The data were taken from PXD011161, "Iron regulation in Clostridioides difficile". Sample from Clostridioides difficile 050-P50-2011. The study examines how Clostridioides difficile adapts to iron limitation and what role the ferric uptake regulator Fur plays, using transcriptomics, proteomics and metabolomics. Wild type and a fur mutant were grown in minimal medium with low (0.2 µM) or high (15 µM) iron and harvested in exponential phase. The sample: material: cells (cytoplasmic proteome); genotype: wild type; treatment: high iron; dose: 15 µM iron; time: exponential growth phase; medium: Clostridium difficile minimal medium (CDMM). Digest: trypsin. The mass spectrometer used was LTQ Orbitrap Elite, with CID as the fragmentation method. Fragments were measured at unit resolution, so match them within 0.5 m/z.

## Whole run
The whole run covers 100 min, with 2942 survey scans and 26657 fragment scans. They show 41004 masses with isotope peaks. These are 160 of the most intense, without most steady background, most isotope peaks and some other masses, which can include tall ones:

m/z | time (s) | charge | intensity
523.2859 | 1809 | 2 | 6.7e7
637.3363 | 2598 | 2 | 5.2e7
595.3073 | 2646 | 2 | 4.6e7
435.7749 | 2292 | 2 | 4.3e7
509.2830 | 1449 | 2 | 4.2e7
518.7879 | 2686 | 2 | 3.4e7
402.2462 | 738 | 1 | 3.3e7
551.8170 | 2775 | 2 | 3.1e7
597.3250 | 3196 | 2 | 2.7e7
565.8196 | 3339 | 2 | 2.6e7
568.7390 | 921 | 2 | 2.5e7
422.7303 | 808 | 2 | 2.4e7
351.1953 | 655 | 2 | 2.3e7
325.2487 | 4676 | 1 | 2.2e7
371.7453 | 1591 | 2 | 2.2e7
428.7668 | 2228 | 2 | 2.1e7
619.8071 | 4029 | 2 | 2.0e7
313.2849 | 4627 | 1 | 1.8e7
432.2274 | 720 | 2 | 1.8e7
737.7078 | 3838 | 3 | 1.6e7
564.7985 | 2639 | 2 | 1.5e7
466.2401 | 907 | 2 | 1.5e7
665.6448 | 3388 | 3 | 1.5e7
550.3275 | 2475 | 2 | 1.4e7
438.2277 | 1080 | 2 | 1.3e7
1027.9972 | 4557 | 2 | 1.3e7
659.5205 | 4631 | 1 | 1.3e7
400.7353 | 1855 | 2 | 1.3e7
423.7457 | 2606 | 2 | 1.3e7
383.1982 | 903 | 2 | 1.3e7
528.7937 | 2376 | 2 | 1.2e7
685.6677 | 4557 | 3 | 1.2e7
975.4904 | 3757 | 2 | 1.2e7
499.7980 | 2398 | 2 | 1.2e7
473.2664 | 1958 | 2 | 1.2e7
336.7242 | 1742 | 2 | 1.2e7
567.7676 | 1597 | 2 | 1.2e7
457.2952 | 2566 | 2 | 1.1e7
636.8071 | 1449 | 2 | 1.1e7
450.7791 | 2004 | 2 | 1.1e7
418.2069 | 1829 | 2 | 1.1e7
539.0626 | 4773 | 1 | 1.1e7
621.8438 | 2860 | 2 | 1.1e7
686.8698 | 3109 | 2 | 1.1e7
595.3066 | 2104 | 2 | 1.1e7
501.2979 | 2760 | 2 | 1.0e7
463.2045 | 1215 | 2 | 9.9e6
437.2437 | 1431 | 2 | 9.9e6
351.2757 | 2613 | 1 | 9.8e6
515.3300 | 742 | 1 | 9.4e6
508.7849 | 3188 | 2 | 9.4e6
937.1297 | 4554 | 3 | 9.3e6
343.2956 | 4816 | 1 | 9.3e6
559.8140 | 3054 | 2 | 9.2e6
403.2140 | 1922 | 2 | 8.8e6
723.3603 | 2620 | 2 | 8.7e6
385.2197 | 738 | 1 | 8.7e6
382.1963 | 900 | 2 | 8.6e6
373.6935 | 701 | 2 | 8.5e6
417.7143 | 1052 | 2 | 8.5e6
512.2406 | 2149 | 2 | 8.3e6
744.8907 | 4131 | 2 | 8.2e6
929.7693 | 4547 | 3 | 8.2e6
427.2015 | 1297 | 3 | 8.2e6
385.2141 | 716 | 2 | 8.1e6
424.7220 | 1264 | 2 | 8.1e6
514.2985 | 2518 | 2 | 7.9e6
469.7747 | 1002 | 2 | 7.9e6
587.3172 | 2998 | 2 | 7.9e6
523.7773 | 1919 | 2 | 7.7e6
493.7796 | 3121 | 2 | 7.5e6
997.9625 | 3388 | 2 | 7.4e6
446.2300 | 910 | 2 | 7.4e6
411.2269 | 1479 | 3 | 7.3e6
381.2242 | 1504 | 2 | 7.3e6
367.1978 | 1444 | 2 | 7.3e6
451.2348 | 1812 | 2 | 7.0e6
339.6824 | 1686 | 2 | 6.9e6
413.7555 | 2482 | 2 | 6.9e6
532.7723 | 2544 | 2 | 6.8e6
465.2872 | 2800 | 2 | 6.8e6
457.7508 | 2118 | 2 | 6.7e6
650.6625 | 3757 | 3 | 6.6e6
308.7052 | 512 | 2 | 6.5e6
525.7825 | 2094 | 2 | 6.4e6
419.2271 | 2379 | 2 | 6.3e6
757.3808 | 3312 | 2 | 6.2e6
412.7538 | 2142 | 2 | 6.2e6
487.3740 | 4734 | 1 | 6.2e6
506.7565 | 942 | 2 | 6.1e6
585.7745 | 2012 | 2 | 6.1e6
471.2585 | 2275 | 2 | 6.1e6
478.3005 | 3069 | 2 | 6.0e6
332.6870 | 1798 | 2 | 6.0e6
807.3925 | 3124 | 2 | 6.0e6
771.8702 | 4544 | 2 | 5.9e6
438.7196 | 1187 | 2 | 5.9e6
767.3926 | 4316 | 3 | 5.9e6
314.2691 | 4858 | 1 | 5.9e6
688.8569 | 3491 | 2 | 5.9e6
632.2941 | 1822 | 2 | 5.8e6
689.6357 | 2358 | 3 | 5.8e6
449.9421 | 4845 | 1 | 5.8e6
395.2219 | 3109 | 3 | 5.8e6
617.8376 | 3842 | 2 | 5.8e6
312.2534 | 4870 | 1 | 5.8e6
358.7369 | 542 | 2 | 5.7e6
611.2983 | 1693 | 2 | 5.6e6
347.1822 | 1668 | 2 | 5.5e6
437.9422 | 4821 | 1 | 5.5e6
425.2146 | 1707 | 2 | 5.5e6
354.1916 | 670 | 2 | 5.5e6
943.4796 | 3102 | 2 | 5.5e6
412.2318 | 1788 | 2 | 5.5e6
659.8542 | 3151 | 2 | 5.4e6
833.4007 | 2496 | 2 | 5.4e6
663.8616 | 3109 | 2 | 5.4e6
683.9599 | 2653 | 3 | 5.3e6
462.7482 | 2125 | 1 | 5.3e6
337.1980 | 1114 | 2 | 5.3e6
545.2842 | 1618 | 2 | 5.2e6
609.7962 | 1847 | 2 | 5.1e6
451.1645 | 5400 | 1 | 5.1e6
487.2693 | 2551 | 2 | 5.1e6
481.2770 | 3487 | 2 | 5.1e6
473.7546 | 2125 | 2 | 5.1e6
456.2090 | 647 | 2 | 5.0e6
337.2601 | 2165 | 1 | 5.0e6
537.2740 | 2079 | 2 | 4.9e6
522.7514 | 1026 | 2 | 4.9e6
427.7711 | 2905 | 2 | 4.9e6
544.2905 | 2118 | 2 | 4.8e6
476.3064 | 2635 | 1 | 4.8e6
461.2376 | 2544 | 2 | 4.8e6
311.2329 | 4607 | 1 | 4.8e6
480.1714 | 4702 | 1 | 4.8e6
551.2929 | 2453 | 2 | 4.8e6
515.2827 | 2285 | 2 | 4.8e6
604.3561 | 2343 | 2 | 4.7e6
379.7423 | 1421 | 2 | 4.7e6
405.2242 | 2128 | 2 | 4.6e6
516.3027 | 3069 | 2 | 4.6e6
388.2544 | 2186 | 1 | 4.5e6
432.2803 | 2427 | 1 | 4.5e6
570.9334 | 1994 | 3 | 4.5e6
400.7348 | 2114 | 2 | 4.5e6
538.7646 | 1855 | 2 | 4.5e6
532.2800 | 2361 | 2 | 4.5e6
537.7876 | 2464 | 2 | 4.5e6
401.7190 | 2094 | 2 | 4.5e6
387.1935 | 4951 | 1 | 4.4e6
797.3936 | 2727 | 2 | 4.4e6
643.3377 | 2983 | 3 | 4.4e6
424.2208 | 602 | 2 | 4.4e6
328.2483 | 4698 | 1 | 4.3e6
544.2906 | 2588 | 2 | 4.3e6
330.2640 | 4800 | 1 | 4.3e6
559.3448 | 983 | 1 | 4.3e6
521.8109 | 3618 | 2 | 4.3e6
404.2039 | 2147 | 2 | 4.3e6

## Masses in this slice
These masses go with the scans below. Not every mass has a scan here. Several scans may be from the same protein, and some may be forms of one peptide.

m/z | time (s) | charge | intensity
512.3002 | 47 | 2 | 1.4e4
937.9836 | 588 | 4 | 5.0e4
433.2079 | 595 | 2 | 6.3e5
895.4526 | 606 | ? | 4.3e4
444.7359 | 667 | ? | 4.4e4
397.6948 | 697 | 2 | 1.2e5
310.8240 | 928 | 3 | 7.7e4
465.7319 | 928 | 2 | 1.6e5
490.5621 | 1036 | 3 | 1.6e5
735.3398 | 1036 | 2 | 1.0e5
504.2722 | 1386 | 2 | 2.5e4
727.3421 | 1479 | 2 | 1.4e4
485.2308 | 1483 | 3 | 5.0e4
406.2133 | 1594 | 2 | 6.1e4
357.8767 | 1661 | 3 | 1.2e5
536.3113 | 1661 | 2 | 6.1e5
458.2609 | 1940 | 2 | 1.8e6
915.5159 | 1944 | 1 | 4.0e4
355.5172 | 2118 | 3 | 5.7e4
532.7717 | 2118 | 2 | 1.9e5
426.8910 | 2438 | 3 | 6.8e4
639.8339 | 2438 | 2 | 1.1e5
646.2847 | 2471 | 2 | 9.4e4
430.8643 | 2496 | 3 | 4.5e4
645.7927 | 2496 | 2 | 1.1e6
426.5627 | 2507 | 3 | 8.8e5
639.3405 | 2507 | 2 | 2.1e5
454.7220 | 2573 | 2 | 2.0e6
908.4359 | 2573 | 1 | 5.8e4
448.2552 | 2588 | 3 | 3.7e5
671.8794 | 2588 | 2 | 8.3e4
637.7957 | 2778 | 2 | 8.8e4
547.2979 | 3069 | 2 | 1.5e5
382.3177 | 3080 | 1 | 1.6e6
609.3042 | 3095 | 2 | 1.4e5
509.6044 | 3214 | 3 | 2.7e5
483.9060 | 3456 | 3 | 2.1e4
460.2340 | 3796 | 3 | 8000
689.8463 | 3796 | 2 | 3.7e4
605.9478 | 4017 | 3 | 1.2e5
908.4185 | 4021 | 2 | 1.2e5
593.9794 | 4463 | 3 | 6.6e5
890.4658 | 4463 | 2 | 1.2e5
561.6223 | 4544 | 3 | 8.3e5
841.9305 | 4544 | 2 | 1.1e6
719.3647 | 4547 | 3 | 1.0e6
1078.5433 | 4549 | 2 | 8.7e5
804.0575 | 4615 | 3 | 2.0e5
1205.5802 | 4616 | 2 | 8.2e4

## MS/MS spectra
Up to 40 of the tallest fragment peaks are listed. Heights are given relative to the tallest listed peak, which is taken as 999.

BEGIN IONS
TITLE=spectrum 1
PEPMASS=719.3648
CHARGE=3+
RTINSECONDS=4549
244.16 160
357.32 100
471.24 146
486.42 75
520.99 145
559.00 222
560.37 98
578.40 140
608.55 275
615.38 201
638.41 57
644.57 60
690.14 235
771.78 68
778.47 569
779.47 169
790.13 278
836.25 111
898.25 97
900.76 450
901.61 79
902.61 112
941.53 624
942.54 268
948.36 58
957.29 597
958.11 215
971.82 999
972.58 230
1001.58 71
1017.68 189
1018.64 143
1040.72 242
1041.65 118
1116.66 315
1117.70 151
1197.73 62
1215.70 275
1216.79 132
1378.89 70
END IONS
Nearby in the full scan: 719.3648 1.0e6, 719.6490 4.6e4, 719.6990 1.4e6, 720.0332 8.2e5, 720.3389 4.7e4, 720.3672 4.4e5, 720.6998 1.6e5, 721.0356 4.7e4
Matched peaks: y2 +PK 244.16 | y3 +I 357.32 | y4 +E 486.42 | y5 +E 615.38 | y6 +Y 778.47 | y7 +Y 941.53 | y7²⁺ 471.24 | y8 +V 1040.72 | y8²⁺ 520.99 | y13²⁺ 790.13 | y15²⁺ +SE 898.25 | y16²⁺ +F 971.82 | b5 578.40 | b8 +PNL 902.61 | b9 +D 1017.68 | b10 +V 1116.66 | b10²⁺ 559.00 | b11 +V 1215.70 | b11²⁺ 608.55 | b12 +Y 1378.89 | b12²⁺ 690.14 | b13²⁺ +Y 771.78 | b14²⁺ +E 836.25 | b15²⁺ +E 900.76 | b16²⁺ +I 957.29 | b5-H2O 560.37 | b11-H2O 1197.73 | y6 isotope 779.47 | y7 isotope 942.54 | b9 isotope 1018.64 | y8 isotope 1041.65 | b10 isotope 1117.70 | b11 isotope 1216.79
Potential peptides: {"TIFSEPNLDVVYYEEIPK": 0.99}

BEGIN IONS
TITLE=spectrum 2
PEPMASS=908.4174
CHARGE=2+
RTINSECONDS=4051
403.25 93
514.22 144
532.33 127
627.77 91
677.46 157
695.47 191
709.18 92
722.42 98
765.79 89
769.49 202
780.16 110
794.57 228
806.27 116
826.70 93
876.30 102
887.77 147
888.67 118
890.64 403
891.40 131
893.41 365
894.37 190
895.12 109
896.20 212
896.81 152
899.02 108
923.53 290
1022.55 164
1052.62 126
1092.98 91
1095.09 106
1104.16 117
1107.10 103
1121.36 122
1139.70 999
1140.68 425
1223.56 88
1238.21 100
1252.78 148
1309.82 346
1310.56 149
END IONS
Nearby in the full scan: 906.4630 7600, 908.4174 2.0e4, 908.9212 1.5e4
Matched peaks: y4 403.25 | y5 +E 532.33 | y6 +Y 695.47 | y7 +V 794.57 | y8 +E 923.53 | y9 +E 1052.62 | y10 +S 1139.70 | y11 +I 1252.78 | y12 +G 1309.82 | y14²⁺ +VE 769.49 | b6 677.46 | b8 +SE 893.41 | b9 +E 1022.55 | b8 isotope 894.37 | y10 isotope 1140.68
Potential peptides: {"YDVEGISEEVYENAAK": 0.99}

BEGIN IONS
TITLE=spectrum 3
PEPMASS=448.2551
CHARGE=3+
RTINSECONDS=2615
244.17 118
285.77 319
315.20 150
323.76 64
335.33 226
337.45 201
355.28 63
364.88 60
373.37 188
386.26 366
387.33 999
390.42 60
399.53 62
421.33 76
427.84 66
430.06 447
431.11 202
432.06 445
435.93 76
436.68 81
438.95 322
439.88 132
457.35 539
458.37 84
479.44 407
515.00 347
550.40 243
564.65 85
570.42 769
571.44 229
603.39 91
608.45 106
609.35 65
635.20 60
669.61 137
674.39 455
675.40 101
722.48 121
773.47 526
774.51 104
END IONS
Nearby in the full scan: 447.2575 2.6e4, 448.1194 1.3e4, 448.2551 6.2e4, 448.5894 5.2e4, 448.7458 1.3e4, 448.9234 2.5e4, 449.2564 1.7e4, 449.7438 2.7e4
Matched peaks: y2 +PK 244.17 | y3 +A 315.20 | y4 +A 386.26 | y5 +A 457.35 | y6 +I 570.42 | y6²⁺ 285.77 | y7 +V 669.61 | y7²⁺ 335.33 | y9²⁺ +GA 399.53 | b5 603.39 | b6 +A 674.39 | b7 +V 773.47 | b7²⁺ 387.33 | b9²⁺ +IA 479.44 | b10²⁺ +A 515.00 | b11²⁺ +A 550.40 | y9-H2O²⁺ 390.42 | y5 isotope 458.37 | y6 isotope 571.44 | b6 isotope 675.40 | b7 isotope 774.51
Potential peptides: {"RM[Oxidation]EIGAVIAAAPK": 0.99}

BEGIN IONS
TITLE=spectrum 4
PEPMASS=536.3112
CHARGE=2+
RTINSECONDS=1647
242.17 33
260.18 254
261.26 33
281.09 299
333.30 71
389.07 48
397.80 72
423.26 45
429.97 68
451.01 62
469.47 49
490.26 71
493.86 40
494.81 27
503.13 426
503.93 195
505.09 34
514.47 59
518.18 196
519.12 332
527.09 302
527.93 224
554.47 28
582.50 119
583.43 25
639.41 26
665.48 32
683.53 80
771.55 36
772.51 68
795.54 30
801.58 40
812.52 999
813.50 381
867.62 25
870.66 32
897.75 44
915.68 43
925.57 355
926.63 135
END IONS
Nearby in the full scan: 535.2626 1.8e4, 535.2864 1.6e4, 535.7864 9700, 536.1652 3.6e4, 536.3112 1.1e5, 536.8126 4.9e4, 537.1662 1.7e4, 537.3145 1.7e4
Matched peaks: y2 +IK 260.18 | y4 +TE 490.26 | y7 +PTI 801.58 | y8 +N 915.68 | b4 469.47 | b5 +I 582.50 | b6 +T 683.53 | b7 +E 812.52 | b8 +I 925.57 | y2-H2O 242.17 | b6-H2O 665.48 | b7-NH3 795.54 | a5 554.47 | parent-H2O²⁺ 527.09 | b5 isotope 583.43 | b7 isotope 813.50 | b8 isotope 926.63
Potential peptides: {"RNPTITEIK": 0.99}

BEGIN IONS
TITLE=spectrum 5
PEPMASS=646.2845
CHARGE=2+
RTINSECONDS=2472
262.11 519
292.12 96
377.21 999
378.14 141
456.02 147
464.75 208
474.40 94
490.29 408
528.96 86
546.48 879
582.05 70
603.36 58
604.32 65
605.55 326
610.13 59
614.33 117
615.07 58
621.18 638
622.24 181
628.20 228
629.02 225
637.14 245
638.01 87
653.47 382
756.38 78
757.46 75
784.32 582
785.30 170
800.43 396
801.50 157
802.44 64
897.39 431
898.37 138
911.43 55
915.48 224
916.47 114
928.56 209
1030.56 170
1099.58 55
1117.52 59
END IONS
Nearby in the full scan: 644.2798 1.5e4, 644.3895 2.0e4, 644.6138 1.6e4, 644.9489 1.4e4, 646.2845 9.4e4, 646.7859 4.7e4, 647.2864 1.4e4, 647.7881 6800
Matched peaks: y2 +SR 262.11 | y3 +N[Deamidated] 377.21 | y4 +L 490.29 | y5 +Y 653.47 | y6 +M[Oxidation] 800.43 | y7 +Q 928.56 | y7²⁺ 464.75 | y8²⁺ +Y 546.48 | y9²⁺ +A 582.05 | b7 915.48 | b8 +N[Deamidated] 1030.56 | b9 +S 1117.52 | y7-NH3 911.43 | y7-H2O²⁺ 456.02 | b4-H2O 474.40 | b6-H2O 784.32 | b7-H2O 897.39 | b9-H2O 1099.58 | parent-H2O²⁺ 637.14 | y3 isotope 378.14 | b6-H2O isotope 785.30 | y6 isotope 801.50 | b7-H2O isotope 898.37 | b7 isotope 916.47
Potential peptides: {"EAYQM[Oxidation]YLN[Deamidated]SR": 0.99}

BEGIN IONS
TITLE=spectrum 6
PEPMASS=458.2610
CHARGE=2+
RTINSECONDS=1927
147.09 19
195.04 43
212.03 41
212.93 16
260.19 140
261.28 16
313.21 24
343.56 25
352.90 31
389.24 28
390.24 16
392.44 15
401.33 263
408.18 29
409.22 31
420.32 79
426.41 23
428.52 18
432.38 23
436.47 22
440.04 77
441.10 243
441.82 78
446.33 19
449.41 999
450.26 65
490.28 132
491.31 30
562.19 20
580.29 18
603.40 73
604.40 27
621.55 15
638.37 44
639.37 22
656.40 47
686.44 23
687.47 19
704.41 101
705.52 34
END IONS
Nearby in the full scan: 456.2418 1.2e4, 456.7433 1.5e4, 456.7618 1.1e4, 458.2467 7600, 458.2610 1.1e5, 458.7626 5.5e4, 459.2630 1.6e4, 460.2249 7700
Relative to scan 4, the neutral mass is about 156.10 Da lighter. The peaks in common include that scan's y2 and y4. Shifted by that mass: scan 4's b4 to 313.21 (b3 here), b7 to 656.40 (b6 here).
Matched peaks: y1 +K 147.09 | y2 +I 260.19 | y3 +E 389.24 | y4 +T 490.28 | y5 +I 603.40 | y6 +T 704.41 | y6²⁺ 352.90 | y7²⁺ +P 401.33 | b2 +NP 212.03 | b3 +T 313.21 | b6 +ITE 656.40 | y6-H2O 686.44 | b2-NH3 195.04 | b4-H2O 408.18 | b4-NH3 409.22 | b6-H2O 638.37 | parent-H2O²⁺ 449.41 | y4 isotope 491.31 | y5 isotope 604.40 | y6 isotope 705.52
Potential peptides: {"NPTITEIK": 0.99}

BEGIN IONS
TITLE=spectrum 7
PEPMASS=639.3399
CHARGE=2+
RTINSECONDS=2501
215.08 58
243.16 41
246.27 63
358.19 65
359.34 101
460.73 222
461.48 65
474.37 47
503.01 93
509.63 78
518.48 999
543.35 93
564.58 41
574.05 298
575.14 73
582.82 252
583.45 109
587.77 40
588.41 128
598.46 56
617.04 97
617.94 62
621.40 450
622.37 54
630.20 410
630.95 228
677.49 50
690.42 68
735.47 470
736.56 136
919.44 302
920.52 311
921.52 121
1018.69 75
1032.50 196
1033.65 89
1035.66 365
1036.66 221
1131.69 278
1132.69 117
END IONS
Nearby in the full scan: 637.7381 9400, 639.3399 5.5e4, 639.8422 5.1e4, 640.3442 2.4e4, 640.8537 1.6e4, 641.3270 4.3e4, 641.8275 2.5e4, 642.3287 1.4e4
Matched peaks: y2 +VK 246.27 | y3 +I 359.34 | y4 +D 474.37 | y5 +N 588.41 | y6 +F 735.47 | y8 +GK 920.52 | y9 +D 1035.66 | y9²⁺ 518.48 | y10²⁺ +E 582.82 | b2 +IE 243.16 | b3 +D 358.19 | b5 +GK 543.35 | b6 +F 690.42 | b8 +ND 919.44 | b9 +I 1032.50 | b10 +V 1131.69 | y9-NH3 1018.69 | y10-H2O²⁺ 574.05 | a2 215.08 | parent-H2O²⁺ 630.20 | y6 isotope 736.56 | y8 isotope 921.52 | b9 isotope 1033.65 | y9 isotope 1036.66 | b10 isotope 1132.69
Potential peptides: {"IEDGKFNDIVK": 0.99}

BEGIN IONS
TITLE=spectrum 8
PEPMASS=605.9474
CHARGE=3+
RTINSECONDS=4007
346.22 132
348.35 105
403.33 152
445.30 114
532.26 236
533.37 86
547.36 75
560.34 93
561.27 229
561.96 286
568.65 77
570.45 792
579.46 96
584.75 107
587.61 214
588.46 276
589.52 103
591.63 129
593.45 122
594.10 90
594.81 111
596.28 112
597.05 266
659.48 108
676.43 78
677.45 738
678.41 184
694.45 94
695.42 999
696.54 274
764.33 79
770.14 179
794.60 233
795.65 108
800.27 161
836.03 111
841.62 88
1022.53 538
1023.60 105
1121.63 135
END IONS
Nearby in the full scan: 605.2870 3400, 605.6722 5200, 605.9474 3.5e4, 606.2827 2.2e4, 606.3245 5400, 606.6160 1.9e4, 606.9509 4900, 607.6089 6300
Same neutral mass as scan 2, in a different charge state. The peaks in common include that scan's b6, b9, y4, y5, y6 and y7.
Matched peaks: y4 403.33 | y5 +E 532.26 | y6 +Y 695.42 | y6²⁺ 348.35 | y7 +V 794.60 | y10²⁺ +SEE 570.45 | b6 677.45 | b9 +SEE 1022.53 | b10 +V 1121.63 | b14²⁺ 800.27 | b5-NH3 547.36 | b6-H2O 659.48 | b10²⁺ or y10-H2O²⁺ 561.27 | y5 isotope 533.37 | y6 isotope 696.54 | y7 isotope 795.65 | b9 isotope 1023.60
Potential peptides: {"YDVEGISEEVYENAAK": 0.90}

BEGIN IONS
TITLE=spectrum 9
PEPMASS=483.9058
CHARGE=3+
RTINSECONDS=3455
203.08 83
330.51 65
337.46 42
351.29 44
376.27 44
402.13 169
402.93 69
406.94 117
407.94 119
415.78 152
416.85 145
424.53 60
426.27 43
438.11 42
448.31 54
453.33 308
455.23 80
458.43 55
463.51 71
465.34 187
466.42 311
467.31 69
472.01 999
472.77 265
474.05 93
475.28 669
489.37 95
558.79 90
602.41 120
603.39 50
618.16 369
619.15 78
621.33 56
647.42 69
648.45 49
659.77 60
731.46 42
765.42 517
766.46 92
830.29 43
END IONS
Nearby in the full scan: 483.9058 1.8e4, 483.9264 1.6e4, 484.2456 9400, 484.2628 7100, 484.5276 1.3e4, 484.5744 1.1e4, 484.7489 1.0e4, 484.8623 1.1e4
Matched peaks: y4 489.37 | y5 +I 602.41 | y6 +E 731.46 | b5 618.16 | y7-H2O²⁺ 407.94 | b6-H2O²⁺ 351.29 | b7-H2O 830.29 | b7-H2O²⁺ 415.78 | y5 isotope 603.39 | b5 isotope 619.15
Potential peptides: {"HTTFMTEIENVK": 0.90}

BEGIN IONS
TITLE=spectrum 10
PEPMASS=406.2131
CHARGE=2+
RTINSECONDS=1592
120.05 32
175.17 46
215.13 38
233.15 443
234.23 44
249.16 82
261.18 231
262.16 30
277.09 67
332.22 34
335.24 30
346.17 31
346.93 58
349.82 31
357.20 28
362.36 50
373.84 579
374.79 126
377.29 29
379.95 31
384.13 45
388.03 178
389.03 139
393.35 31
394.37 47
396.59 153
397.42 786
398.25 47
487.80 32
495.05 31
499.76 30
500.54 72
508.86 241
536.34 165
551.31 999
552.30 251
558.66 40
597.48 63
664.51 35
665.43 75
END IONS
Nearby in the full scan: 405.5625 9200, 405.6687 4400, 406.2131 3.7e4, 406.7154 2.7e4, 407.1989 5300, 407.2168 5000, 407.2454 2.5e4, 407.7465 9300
Matched peaks: y2 +SK 234.23 | y3 +T 335.24 | y5 +TD 551.31 | y6 +I 664.51 | b2 +FI 261.18 | b3 +T 362.36 | b6 +DTS 665.43 | a2 233.15 | parent-H2O²⁺ 397.42 | y5 isotope 552.30
Potential peptides: {"FITDTSK": 0.80}

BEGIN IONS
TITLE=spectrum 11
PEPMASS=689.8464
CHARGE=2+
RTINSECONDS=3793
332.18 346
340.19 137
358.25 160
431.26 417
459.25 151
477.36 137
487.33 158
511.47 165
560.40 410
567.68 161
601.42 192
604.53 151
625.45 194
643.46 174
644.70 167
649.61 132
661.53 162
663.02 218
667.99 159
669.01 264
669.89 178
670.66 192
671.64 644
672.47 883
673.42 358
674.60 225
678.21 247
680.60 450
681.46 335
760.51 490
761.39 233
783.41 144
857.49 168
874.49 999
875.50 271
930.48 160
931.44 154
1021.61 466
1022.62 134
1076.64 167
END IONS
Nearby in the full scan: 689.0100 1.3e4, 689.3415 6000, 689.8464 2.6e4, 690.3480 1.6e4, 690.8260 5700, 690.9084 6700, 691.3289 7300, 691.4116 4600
Matched peaks: y3 +GQK 332.18 | y4 +V 431.26 | y5 +E 560.40 | y6 +L 673.42 | y7 +S 760.51 | y8 +N 874.49 | y9 +F 1021.61 | y9²⁺ 511.47 | y11²⁺ +DL 625.45 | b3 +EDL 358.25 | y8-NH3 857.49 | b3-H2O 340.19 | b4-H2O 487.33 | b8-H2O 930.48 | a4 477.36 | parent-H2O²⁺ 680.60 | y7 isotope 761.39 | y8 isotope 875.50 | y9 isotope 1022.62
Potential peptides: {"EDLFNSLEVGQK": 0.99}

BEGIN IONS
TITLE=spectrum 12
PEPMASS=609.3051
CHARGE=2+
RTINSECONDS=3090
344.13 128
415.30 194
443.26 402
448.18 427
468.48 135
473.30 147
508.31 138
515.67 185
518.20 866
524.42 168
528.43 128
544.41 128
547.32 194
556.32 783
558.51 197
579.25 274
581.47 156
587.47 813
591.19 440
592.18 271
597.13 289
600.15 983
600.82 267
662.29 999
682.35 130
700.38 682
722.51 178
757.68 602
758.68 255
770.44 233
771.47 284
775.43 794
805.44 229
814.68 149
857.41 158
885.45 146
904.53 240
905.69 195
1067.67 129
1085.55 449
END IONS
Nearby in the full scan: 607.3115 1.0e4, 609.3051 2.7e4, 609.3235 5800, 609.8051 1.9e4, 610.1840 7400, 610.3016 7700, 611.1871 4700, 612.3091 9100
Matched peaks: y5 518.20 | y7 +GS 662.29 | y8 +L 775.43 | b3 +IDD 344.13 | b4 +V 443.26 | b5 +L 556.32 | b7 +GS 700.38 | b8 +A 771.47 | b9 +N 885.45 | b11 +SI 1085.55 | b7-H2O 682.35 | a4 415.30 | y9-NH3 or a9 857.41 | parent-H2O²⁺ 600.15
Potential peptides: {"IDDVLGSANSIN": 0.99}

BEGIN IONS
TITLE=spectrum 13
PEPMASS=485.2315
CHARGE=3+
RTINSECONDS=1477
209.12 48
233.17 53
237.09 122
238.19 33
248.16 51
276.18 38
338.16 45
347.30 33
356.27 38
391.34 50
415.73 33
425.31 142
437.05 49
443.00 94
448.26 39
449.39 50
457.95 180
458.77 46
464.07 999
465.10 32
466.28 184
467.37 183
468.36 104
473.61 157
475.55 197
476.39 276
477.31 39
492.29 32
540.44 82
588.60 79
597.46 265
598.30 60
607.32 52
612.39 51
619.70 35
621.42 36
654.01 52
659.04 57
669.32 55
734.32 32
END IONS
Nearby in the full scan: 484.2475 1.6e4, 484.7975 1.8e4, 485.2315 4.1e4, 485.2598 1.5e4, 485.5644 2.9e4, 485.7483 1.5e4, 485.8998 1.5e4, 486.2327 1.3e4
Matched peaks: y4 492.29 | y5 +D 607.32 | y7²⁺ +NK 425.31 | y9²⁺ +TE 540.44 | y10²⁺ +N 597.46 | y11²⁺ +L 654.01 | b4 476.39 | a2 233.17 | b4 isotope 477.31
Potential peptides: {"M[Oxidation]LNTENKDSMVR": 0.99}

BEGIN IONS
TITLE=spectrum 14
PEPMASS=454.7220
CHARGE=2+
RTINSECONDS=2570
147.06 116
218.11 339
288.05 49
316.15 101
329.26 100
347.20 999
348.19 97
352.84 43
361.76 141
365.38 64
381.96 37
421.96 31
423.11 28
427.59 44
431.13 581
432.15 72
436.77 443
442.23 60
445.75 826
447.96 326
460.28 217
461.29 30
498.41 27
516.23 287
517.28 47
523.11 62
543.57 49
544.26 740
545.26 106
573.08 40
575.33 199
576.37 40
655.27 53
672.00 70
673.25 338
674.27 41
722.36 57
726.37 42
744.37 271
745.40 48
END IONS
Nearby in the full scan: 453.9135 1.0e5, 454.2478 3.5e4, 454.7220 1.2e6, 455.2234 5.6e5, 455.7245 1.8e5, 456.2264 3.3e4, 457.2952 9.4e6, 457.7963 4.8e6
Matched peaks: y1 +K 147.06 | y2 +A 218.11 | y3 +E 347.20 | y4 +L 460.28 | y5 +D 575.33 | y6 +F 722.36 | y6²⁺ 361.76 | y3-H2O 329.26 | y4-H2O 442.23 | b3-H2O 316.15 | b4-H2O 431.13 | b5-H2O 544.26 | b6-H2O 673.25 | b7-H2O 744.37 | parent-H2O²⁺ 445.75 | y4 isotope 461.29 | b5-H2O isotope 545.26 | y5 isotope 576.37 | b7-H2O isotope 745.40
Potential peptides: {"EGFDLEAK": 0.99}

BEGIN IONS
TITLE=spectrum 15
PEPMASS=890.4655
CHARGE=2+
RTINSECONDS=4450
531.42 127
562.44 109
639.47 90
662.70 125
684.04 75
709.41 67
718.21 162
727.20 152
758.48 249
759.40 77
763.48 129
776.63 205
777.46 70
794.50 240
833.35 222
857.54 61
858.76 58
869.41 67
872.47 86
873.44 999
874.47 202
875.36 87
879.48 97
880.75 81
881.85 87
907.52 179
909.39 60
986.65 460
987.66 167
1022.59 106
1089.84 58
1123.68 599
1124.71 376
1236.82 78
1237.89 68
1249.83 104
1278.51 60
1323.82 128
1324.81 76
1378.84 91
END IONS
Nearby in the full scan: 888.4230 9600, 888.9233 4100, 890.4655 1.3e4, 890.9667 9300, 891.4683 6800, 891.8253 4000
Matched peaks: y4 531.42 | y6 +NI 758.48 | y7 +D 873.44 | y8 +I 986.65 | y9 +H 1123.68 | y9²⁺ 562.44 | y10 +L 1236.82 | y11 +S 1323.82 | y11²⁺ 662.70 | y12²⁺ +E 727.20 | y14²⁺ +LV 833.35 | b7 794.50 | b8 +I 907.52 | b9 +D 1022.59 | b11 +NI 1249.83 | b12 +E 1378.84 | b6-H2O 639.47 | y13²⁺ or b7-H2O 776.63 | parent-H2O²⁺ 881.85 | y6 isotope 759.40 | y7 isotope 874.47 | y8 isotope 987.66 | y9 isotope 1124.71 | y10 isotope 1237.89 | y11 isotope 1324.81
Potential peptides: {"DLVESLHIDNIENLR": 0.99}

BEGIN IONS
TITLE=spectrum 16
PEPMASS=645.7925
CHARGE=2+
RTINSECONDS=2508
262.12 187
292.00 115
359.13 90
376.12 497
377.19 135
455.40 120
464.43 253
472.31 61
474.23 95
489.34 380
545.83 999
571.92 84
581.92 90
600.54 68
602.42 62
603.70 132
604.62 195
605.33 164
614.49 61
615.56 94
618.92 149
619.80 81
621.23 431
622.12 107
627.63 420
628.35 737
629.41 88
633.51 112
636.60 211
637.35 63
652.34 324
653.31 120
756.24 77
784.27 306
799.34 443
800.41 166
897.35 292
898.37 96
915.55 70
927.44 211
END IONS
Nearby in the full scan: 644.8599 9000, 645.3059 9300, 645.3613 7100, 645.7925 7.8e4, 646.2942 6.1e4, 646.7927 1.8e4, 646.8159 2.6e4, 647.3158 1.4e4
Relative to scan 5, the neutral mass is about 0.98 Da lighter. Shared peaks include scan 5's b7, y2 and y7²⁺.
Matched peaks: y2 +SR 262.12 | y3 +N 376.12 | y4 +L 489.34 | y5 +Y 652.34 | y6 +M[Oxidation] 799.34 | y7 +Q 927.44 | y7²⁺ 464.43 | y8²⁺ +Y 545.83 | b7 915.55 | y3-NH3 359.13 | y4-NH3 472.31 | y7-H2O²⁺ 455.40 | b4-H2O 474.23 | b5-H2O 621.23 | b6-H2O 784.27 | b7-H2O 897.35 | parent-H2O²⁺ 636.60 | y3 isotope 377.19 | b5-H2O isotope 622.12 | y5 isotope 653.31 | y6 isotope 800.41
Potential peptides: {"EAYQM[Oxidation]YLNSR": 0.99}

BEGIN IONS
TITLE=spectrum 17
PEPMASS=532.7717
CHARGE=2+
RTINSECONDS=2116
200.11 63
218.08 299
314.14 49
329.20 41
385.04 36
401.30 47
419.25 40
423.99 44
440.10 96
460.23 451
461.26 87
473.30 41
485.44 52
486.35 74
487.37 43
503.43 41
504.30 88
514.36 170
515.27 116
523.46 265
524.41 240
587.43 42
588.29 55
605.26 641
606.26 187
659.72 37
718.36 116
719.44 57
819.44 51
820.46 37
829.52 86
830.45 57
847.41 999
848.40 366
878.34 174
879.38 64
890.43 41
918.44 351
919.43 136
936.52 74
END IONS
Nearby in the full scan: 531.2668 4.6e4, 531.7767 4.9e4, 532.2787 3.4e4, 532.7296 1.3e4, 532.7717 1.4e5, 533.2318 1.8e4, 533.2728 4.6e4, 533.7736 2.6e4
Matched peaks: y2 +AK 218.08 | y4 +LE 460.23 | b5 605.26 | b6 +L 718.36 | b7 +E 847.41 | b8 +A 918.44 | y2-H2O 200.11 | y3-H2O 329.20 | b4-NH3 473.30 | b5-NH3 588.29 | b7-H2O 829.52 | a7 819.44 | y4 isotope 461.26 | b5 isotope 606.26 | b6 isotope 719.44 | b7 isotope 848.40 | b8 isotope 919.43
Potential peptides: {"REGFDLEAK": 0.98}

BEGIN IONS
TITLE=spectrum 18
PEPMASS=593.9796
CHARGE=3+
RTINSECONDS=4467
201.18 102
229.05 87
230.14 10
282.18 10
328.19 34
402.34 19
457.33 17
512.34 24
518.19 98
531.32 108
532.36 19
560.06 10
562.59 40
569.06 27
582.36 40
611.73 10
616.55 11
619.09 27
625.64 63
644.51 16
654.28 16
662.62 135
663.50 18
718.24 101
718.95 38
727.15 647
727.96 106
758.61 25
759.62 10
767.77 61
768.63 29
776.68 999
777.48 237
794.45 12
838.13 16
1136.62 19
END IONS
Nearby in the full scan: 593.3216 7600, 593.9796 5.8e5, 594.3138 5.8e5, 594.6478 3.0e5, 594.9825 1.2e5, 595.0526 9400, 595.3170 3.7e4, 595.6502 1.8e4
The same neutral mass as scan 15, in a different charge state and at about the same time. Shared peaks include scan 15's b7, y4, y6, y9²⁺, y11²⁺ and y12²⁺.
Matched peaks: y4 531.32 | y6 +NI 758.61 | y9²⁺ +HID 562.59 | y10²⁺ +L 619.09 | y11²⁺ +S 662.62 | y12²⁺ +E 727.15 | y13²⁺ +V 776.68 | y13³⁺ 518.19 | b2 +DL 229.05 | b3 +V 328.19 | b7 794.45 | b10 +IDN 1136.62 | b10²⁺ 569.06 | b11²⁺ +I 625.64 | a2 201.18 | y12-H2O²⁺ or y12-NH3²⁺ 718.24 | y4 isotope 532.36 | y6 isotope 759.62
Potential peptides: {"DLVESLHIDNIENLR": 0.99}

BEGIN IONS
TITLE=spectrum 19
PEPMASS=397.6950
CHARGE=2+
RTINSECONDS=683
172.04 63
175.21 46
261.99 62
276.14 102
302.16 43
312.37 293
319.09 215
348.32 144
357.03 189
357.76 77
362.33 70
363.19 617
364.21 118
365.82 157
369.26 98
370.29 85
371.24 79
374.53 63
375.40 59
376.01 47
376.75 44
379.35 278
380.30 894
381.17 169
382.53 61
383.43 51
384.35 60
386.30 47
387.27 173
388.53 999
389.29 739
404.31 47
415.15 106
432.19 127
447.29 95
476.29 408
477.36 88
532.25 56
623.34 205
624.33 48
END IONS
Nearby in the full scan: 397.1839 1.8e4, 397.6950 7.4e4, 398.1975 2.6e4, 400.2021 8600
Matched peaks: y1 +R 175.21 | y2 +T 276.14 | y3 +S 363.19 | y4 +I 476.29 | y5 +M[Oxidation] 623.34 | y5²⁺ 312.37 | y6²⁺ +N 369.26 | b2 +GN 172.04 | b3 +M[Oxidation] 319.09 | b4 +I 432.19 | b3-NH3 302.16 | b4-NH3 415.15 | parent-H2O²⁺ 388.53 | y3 isotope 364.21 | y4 isotope 477.36 | y5 isotope 624.33
Potential peptides: {"GNM[Oxidation]ISTR": 0.99}

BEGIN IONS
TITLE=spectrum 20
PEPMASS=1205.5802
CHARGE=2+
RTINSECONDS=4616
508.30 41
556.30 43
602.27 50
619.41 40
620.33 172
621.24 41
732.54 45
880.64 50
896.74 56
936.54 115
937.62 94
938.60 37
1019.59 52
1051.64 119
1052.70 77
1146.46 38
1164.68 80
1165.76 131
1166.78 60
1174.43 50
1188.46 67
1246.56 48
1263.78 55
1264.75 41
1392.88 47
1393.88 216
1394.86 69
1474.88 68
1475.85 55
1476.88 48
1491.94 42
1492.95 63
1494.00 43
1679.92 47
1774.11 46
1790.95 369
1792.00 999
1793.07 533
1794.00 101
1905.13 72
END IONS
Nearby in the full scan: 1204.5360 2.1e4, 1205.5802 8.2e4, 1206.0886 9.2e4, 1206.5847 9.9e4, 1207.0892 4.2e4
Matched peaks: y5 619.41 | y6 +I 732.54 | y8 +GF 936.54 | y9 +D 1051.64 | y10 +L 1164.68 | y11 +V 1263.78 | y12 +E 1392.88 | y13 +V 1491.94 | y16 +PTT 1790.95 | b5 620.33 | b11 1246.56 | b16 1792.00 | b5-H2O 602.27 | b5 isotope 621.24 | y9 isotope 1052.70 | y11 isotope 1264.75 | b16 isotope 1793.07
Potential peptides: {"M[Oxidation]ETEIPTTVEVLDGFIDLDEK": 0.90}

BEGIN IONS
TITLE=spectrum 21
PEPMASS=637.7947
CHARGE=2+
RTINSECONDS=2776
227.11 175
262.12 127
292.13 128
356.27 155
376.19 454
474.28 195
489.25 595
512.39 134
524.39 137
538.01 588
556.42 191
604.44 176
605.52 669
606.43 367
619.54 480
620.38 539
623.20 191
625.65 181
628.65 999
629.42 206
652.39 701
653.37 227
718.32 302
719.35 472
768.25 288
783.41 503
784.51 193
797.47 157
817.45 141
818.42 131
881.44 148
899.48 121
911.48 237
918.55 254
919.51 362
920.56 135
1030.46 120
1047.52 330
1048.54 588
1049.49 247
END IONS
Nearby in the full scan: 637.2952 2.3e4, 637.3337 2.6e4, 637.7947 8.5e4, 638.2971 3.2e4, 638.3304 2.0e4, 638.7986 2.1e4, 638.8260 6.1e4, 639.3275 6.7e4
Against scan 16, this peptide measures about 16.00 Da lighter. Shared peaks include scan 16's y2, y3, y4 and y5. Shifted by that mass, divided by the ion's charge: scan 16's b7 to 899.48, y6 to 783.41, y7 to 911.48, y8²⁺ to 538.01.
Matched peaks: y2 +SR 262.12 | y3 +N 376.19 | y4 +L 489.25 | y5 +Y 652.39 | y6 +M 783.41 | y7 +Q 911.48 | y8²⁺ +Y 538.01 | b5 623.20 | b7 +YL 899.48 | b4-H2O 474.28 | b6-H2O 768.25 | b7-H2O 881.44 | parent-H2O²⁺ 628.65 | y5 isotope 653.37 | y6 isotope 784.51
Potential peptides: {"EAYQMYLNSR": 0.99}

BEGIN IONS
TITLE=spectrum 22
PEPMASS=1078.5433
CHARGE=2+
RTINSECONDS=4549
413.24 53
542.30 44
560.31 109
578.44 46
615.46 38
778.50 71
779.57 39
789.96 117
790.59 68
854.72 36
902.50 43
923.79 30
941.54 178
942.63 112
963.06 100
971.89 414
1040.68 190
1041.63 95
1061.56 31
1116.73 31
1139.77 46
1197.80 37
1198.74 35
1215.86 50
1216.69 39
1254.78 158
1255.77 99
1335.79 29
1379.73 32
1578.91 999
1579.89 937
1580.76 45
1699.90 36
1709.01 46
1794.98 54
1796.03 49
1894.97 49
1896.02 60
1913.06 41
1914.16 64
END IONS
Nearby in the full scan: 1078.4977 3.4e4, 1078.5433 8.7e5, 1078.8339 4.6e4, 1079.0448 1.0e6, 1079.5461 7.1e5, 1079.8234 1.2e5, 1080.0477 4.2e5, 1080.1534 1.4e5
The same neutral mass as scan 1, at another charge and at about the same time. The peaks in common include scan 1's b10, b11, y5, y6, y7, y8, y13²⁺ and y16²⁺.
Matched peaks: y5 615.46 | y6 +Y 778.50 | y7 +Y 941.54 | y8 +V 1040.68 | y9 +V 1139.77 | y10 +D 1254.78 | y13 +PNL 1578.91 | y13²⁺ 789.96 | y14²⁺ +E 854.72 | y15 +S 1794.98 | y16²⁺ +F 971.89 | b5 578.44 | b8 +PNL 902.50 | b10 +DV 1116.73 | b11 +V 1215.86 | b16 1913.06 | b5-H2O 560.31 | b11-H2O 1197.80 | b16-H2O 1894.97 | y6 isotope 779.57 | y7 isotope 942.63 | y8 isotope 1041.63 | b11 isotope 1216.69 | y10 isotope 1255.77 | y13 isotope 1579.89 | y15 isotope 1796.03
Potential peptides: {"TIFSEPNLDVVYYEEIPK": 0.99}

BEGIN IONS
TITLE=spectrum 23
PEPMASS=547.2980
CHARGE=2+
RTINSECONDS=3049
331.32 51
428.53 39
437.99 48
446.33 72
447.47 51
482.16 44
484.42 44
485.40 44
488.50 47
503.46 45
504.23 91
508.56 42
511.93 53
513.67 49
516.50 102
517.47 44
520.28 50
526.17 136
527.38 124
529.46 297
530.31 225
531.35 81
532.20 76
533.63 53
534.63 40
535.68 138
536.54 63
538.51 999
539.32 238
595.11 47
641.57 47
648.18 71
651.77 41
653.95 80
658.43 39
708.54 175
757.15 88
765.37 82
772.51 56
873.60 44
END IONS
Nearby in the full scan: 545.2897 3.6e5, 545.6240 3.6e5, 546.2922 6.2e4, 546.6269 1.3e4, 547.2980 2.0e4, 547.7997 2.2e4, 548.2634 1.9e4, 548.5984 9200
Matched peaks: y3 +LAK 331.32 | y4 +D 446.33 | y6 +LV 658.43 | y7 +N 772.51 | y8 +T 873.60 | parent-H2O²⁺ 538.51
Potential peptides: {"YGTNLVDLAK": 0.99}

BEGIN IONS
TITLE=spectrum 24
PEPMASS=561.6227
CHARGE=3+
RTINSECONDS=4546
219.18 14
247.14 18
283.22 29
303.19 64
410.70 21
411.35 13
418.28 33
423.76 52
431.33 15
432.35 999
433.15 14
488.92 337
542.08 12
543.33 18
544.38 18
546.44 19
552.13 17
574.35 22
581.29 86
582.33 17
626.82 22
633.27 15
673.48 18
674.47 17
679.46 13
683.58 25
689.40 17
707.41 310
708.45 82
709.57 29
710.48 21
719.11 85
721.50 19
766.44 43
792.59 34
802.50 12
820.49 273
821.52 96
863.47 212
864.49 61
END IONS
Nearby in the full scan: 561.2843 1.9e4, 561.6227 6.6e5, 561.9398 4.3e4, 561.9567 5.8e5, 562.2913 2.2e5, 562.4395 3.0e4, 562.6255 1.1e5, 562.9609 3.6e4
Matched peaks: y2 +QR 303.19 | y3 +D 418.28 | y4 +Y 581.29 | y6 +GQ 766.44 | y7 +P 863.47 | y7²⁺ 432.35 | y8²⁺ +L 488.92 | y10²⁺ +EF 626.82 | y11²⁺ +I 683.58 | y12²⁺ +A 719.11 | y13²⁺ +F 792.59 | b6 707.41 | b7 +L 820.49 | b7²⁺ 410.70 | y4 isotope 582.33 | b6 isotope 708.45 | b7 isotope 821.52 | y7 isotope 864.49
Potential peptides: {"VFAIEFLPGQYDQR": 0.99}

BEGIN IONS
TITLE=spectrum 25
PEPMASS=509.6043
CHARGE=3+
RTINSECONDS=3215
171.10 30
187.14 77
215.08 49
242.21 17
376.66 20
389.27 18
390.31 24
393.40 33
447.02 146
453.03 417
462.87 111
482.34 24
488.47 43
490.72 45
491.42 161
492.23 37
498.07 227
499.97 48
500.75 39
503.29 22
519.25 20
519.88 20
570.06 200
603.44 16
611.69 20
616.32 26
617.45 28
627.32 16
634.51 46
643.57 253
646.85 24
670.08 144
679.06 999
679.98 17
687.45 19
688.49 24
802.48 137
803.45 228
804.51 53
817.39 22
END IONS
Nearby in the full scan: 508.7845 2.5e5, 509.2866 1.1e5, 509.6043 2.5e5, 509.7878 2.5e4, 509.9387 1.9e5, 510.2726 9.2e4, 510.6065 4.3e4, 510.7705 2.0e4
Matched peaks: y8²⁺ 462.87 | y10²⁺ +TL 570.06 | y11²⁺ +M[Oxidation] 643.57 | y12²⁺ +A 679.06 | y12³⁺ 453.03 | b2 +GL 171.10 | b3 +A 242.21 | b4 +M[Oxidation] 389.27 | y12-H2O²⁺ 670.08 | y12-H2O³⁺ 447.02
Potential peptides: {"GLAM[Oxidation]TLGDLQHVQK": 0.99}

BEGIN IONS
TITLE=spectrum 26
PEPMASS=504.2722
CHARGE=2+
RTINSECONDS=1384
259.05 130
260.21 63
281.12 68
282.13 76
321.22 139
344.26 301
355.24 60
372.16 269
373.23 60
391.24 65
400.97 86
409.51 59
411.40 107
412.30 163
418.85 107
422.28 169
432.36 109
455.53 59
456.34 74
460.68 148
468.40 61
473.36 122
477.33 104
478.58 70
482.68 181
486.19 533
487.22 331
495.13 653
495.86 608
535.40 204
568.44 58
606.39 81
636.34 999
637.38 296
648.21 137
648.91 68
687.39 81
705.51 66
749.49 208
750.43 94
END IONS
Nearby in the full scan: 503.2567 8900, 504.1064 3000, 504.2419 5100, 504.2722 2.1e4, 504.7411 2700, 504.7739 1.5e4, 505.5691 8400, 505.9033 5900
Matched peaks: y3 +SSK 321.22 | y4 +T 422.28 | y5 +I 535.40 | y6 +T 636.34 | y7 +I 749.49 | y8²⁺ +N 432.36 | b3 +SGN 259.05 | b4 +I 372.16 | b5 +T 473.36 | b7 +IT 687.39 | b4-NH3 355.24 | b5-NH3 456.34 | b6-H2O 568.44 | a4 344.26 | parent-H2O²⁺ 495.13 | b4 isotope 373.23 | y6 isotope 637.38 | y7 isotope 750.43
Potential peptides: {"SGNITITSSK": 0.99}

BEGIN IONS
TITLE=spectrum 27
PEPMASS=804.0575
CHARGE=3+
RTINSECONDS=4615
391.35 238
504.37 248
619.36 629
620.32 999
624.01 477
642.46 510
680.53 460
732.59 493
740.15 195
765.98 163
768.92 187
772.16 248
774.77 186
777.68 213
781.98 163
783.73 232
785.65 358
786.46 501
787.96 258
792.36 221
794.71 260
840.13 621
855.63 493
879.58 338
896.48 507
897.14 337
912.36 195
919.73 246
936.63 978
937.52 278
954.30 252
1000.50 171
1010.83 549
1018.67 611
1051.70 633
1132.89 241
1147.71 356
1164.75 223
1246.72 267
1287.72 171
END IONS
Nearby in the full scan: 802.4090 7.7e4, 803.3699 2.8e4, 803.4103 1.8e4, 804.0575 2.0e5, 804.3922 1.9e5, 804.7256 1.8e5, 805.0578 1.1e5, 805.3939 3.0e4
Same neutral mass as scan 20, at another charge and at about the same time. Recurring here: that scan's b5, b11, y5, y6, y8, y9 and y10.
Matched peaks: y3 +DEK 391.35 | y4 +L 504.37 | y5 +D 619.36 | y6 +I 732.59 | y7 +F 879.58 | y8 +G 936.63 | y9 +D 1051.70 | y10 +L 1164.75 | b5 620.32 | b9 1018.67 | b10 +E 1147.71 | b11 +V 1246.72 | b11²⁺ 624.01 | b12²⁺ +L 680.53 | b15²⁺ +DGF 840.13 | b17²⁺ +ID 954.30 | b18²⁺ +L 1010.83 | b20²⁺ +DE 1132.89 | b9-H2O 1000.50 | y8 isotope 937.52
Potential peptides: {"M[Oxidation]ETEIPTTVEVLDGFIDLDEK": 0.99}

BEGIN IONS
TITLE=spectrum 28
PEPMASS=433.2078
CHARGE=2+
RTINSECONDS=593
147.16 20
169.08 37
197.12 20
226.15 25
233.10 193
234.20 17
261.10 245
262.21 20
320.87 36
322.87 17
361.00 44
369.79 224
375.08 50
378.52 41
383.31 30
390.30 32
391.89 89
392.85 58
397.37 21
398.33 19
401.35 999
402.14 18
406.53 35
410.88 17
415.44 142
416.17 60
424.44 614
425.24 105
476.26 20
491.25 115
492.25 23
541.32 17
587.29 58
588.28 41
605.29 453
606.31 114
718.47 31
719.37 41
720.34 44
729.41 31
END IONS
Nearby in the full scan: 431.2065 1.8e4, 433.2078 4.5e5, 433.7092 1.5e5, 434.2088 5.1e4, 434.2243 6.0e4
Matched peaks: y1 +K 147.16 | y3 +EN 390.30 | y4 +T 491.25 | y5 +N 605.29 | y6 +L 718.47 | b3 +M[Oxidation]LN 375.08 | b4 +T 476.26 | b6 +EN 719.37 | a2 233.10 | b2 or y2 261.10 | parent-H2O²⁺ 424.44 | y4 isotope 492.25 | y5 isotope 606.31
Potential peptides: {"M[Oxidation]LNTENK": 0.99}

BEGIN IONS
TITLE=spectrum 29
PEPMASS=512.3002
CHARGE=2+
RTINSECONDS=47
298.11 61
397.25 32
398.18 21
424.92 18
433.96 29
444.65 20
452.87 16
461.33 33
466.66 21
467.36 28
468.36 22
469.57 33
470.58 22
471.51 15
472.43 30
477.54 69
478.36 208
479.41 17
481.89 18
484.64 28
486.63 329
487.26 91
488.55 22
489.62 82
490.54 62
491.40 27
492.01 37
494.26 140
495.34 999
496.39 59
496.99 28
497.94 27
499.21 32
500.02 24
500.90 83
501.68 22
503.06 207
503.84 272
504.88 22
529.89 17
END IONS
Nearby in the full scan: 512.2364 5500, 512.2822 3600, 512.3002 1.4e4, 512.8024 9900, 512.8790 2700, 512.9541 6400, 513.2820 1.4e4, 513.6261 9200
Matched peaks: none made
Potential peptides: none found

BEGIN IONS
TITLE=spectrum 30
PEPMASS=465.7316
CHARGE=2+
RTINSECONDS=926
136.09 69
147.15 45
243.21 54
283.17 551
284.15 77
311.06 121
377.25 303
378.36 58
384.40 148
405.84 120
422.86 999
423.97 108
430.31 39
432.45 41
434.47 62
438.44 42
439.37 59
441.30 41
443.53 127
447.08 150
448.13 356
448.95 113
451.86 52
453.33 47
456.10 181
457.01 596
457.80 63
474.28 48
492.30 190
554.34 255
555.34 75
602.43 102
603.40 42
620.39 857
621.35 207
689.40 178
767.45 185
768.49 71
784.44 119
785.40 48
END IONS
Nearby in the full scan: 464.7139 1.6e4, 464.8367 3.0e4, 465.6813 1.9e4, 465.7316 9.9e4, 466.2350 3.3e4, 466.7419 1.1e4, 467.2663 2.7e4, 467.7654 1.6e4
Matched peaks: y1 +K 147.15 | y3 +TE 377.25 | y4 +D 492.30 | y5 +K 620.39 | y6 +F 767.45 | y6²⁺ 384.40 | b3 +YFK 439.37 | b4 +D 554.34 | b6 +TE 784.44 | y4-H2O 474.28 | y5-H2O 602.43 | a2 283.17 | b2 or y5²⁺ 311.06 | parent-H2O²⁺ 457.01 | y3 isotope 378.36 | b4 isotope 555.34 | y5 isotope 621.35 | y6 isotope 768.49 | b6 isotope 785.40
Potential peptides: {"YFKDTEK": 0.99}

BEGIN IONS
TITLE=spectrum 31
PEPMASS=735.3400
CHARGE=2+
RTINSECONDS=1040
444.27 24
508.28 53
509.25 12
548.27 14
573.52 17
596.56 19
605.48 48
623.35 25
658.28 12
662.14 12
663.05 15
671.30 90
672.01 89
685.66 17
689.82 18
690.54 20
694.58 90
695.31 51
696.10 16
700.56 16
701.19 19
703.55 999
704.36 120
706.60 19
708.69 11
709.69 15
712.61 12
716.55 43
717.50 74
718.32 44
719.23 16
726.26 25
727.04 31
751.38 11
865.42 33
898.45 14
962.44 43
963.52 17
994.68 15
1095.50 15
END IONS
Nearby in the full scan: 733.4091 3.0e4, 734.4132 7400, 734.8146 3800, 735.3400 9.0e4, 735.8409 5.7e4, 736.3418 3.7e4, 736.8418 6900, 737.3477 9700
Matched peaks: y4 508.28 | y5 +D 623.35 | y7 +NK 865.42 | b8 962.44 | parent-H2O²⁺ 726.26 | y4 isotope 509.25 | b8 isotope 963.52
Potential peptides: {"M[Oxidation]LNTENKDSM[Oxidation]VR": 0.90}

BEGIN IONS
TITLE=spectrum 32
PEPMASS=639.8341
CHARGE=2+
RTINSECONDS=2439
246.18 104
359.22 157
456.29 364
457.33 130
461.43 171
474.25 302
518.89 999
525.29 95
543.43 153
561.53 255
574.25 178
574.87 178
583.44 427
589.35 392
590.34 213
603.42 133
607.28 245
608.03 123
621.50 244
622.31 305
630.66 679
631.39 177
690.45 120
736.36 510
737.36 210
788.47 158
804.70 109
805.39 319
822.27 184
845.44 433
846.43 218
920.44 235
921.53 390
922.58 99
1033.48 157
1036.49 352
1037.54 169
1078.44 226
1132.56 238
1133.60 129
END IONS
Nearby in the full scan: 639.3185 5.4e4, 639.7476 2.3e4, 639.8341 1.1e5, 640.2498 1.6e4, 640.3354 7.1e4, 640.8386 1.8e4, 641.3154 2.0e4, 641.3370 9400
Compared with scan 7, the neutral mass is about 0.99 Da heavier. Recurring here: scan 7's b5, b6, y2, y3, y4 and y9²⁺.
Matched peaks: y2 +VK 246.18 | y3 +I 359.22 | y4 +D 474.25 | y5 +N[Deamidated] 589.35 | y6 +F 736.36 | y8 +GK 921.53 | y8²⁺ 461.43 | y9 +D 1036.49 | y9²⁺ 518.89 | y10²⁺ +E 583.44 | b5 543.43 | b6 +F 690.45 | b7 +N[Deamidated] 805.39 | b8 +D 920.44 | b9 +I 1033.48 | b10 +V 1132.56 | y4-H2O 456.29 | y10-H2O²⁺ 574.25 | b5-H2O 525.29 | parent-H2O²⁺ 630.66 | y4-H2O isotope 457.33 | y6 isotope 737.36 | y8 isotope 922.58 | y9 isotope 1037.54 | b10 isotope 1133.60
Potential peptides: {"IEDGKFN[Deamidated]DIVK": 0.99}

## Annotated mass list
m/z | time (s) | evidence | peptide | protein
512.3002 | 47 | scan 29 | unassigned | -
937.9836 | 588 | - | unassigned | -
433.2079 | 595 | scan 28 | M[Oxidation]LNTENK | purL
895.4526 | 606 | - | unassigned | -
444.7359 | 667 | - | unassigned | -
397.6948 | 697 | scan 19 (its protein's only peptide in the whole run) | GNM[Oxidation]ISTR | Riboflavin transporter (A0A9P3YQ52) (rests on one peptide)
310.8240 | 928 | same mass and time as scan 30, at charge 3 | YFKDTEK | purL
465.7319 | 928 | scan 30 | YFKDTEK | purL
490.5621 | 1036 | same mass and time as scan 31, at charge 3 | M[Oxidation]LNTENKDSM[Oxidation]VR | purL
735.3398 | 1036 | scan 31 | M[Oxidation]LNTENKDSM[Oxidation]VR | purL
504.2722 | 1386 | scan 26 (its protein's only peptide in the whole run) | SGNITITSSK | GGDEF domain-containing protein (A0A9P3U0I3) (rests on one peptide)
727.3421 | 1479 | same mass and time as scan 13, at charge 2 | M[Oxidation]LNTENKDSMVR | purL
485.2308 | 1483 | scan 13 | M[Oxidation]LNTENKDSMVR | purL
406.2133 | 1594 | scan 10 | FITDTSK (uncertain) | rpsA, if the peptide is right
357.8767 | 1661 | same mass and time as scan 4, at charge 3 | RNPTITEIK | purL
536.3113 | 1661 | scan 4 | RNPTITEIK | purL
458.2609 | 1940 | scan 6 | NPTITEIK | purL
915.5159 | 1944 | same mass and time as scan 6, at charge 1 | NPTITEIK | purL
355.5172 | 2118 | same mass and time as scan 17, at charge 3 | REGFDLEAK | purL
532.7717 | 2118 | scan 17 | REGFDLEAK | purL
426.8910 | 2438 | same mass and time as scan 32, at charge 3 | IEDGKFN[Deamidated]DIVK | purL
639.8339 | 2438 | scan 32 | IEDGKFN[Deamidated]DIVK | purL
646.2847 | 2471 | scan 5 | EAYQM[Oxidation]YLN[Deamidated]SR | purL
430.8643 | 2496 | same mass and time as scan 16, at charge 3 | EAYQM[Oxidation]YLNSR | purL
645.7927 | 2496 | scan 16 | EAYQM[Oxidation]YLNSR | purL
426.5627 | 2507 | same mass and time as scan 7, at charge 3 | IEDGKFNDIVK | purL
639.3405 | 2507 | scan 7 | IEDGKFNDIVK | purL
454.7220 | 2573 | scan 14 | EGFDLEAK | purL
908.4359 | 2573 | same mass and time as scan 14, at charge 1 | EGFDLEAK | purL
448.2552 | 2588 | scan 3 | RM[Oxidation]EIGAVIAAAPK | purL
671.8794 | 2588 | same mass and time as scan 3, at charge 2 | RM[Oxidation]EIGAVIAAAPK | purL
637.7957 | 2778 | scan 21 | EAYQMYLNSR | purL
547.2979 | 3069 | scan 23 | YGTNLVDLAK | clpB
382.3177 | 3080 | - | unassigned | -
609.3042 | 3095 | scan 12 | IDDVLGSANSIN | fba
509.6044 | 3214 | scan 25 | GLAM[Oxidation]TLGDLQHVQK | purL
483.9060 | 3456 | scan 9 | HTTFMTEIENVK | purL
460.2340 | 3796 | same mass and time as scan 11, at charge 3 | EDLFNSLEVGQK | rpsA
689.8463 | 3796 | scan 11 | EDLFNSLEVGQK | rpsA
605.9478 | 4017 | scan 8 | YDVEGISEEVYENAAK | purL
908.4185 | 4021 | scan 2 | YDVEGISEEVYENAAK | purL
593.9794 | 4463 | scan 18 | DLVESLHIDNIENLR | purL
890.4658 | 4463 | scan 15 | DLVESLHIDNIENLR | purL
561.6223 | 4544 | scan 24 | VFAIEFLPGQYDQR | purL
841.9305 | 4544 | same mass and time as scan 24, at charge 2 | VFAIEFLPGQYDQR | purL
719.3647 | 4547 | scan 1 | TIFSEPNLDVVYYEEIPK | purL
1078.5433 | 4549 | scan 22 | TIFSEPNLDVVYYEEIPK | purL
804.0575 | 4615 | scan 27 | M[Oxidation]ETEIPTTVEVLDGFIDLDEK | purL
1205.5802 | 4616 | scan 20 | M[Oxidation]ETEIPTTVEVLDGFIDLDEK | purL

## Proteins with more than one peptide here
- Scans 1, 2, 3, 4, 5, 6, 7, 8, 9, 13, 14, 15, 16, 17, 18, 20, 21, 22, 24, 25, 27, 28, 30, 31 and 32: 17 peptides of Phosphoribosylformylglycinamidine synthase (purL, Q18CW3). These scans cover residues 1-12, 19-27, 32-46, 51-84, 90-103, 165-185, 195-224, 236-268 and 427-439 of its 1268 residues.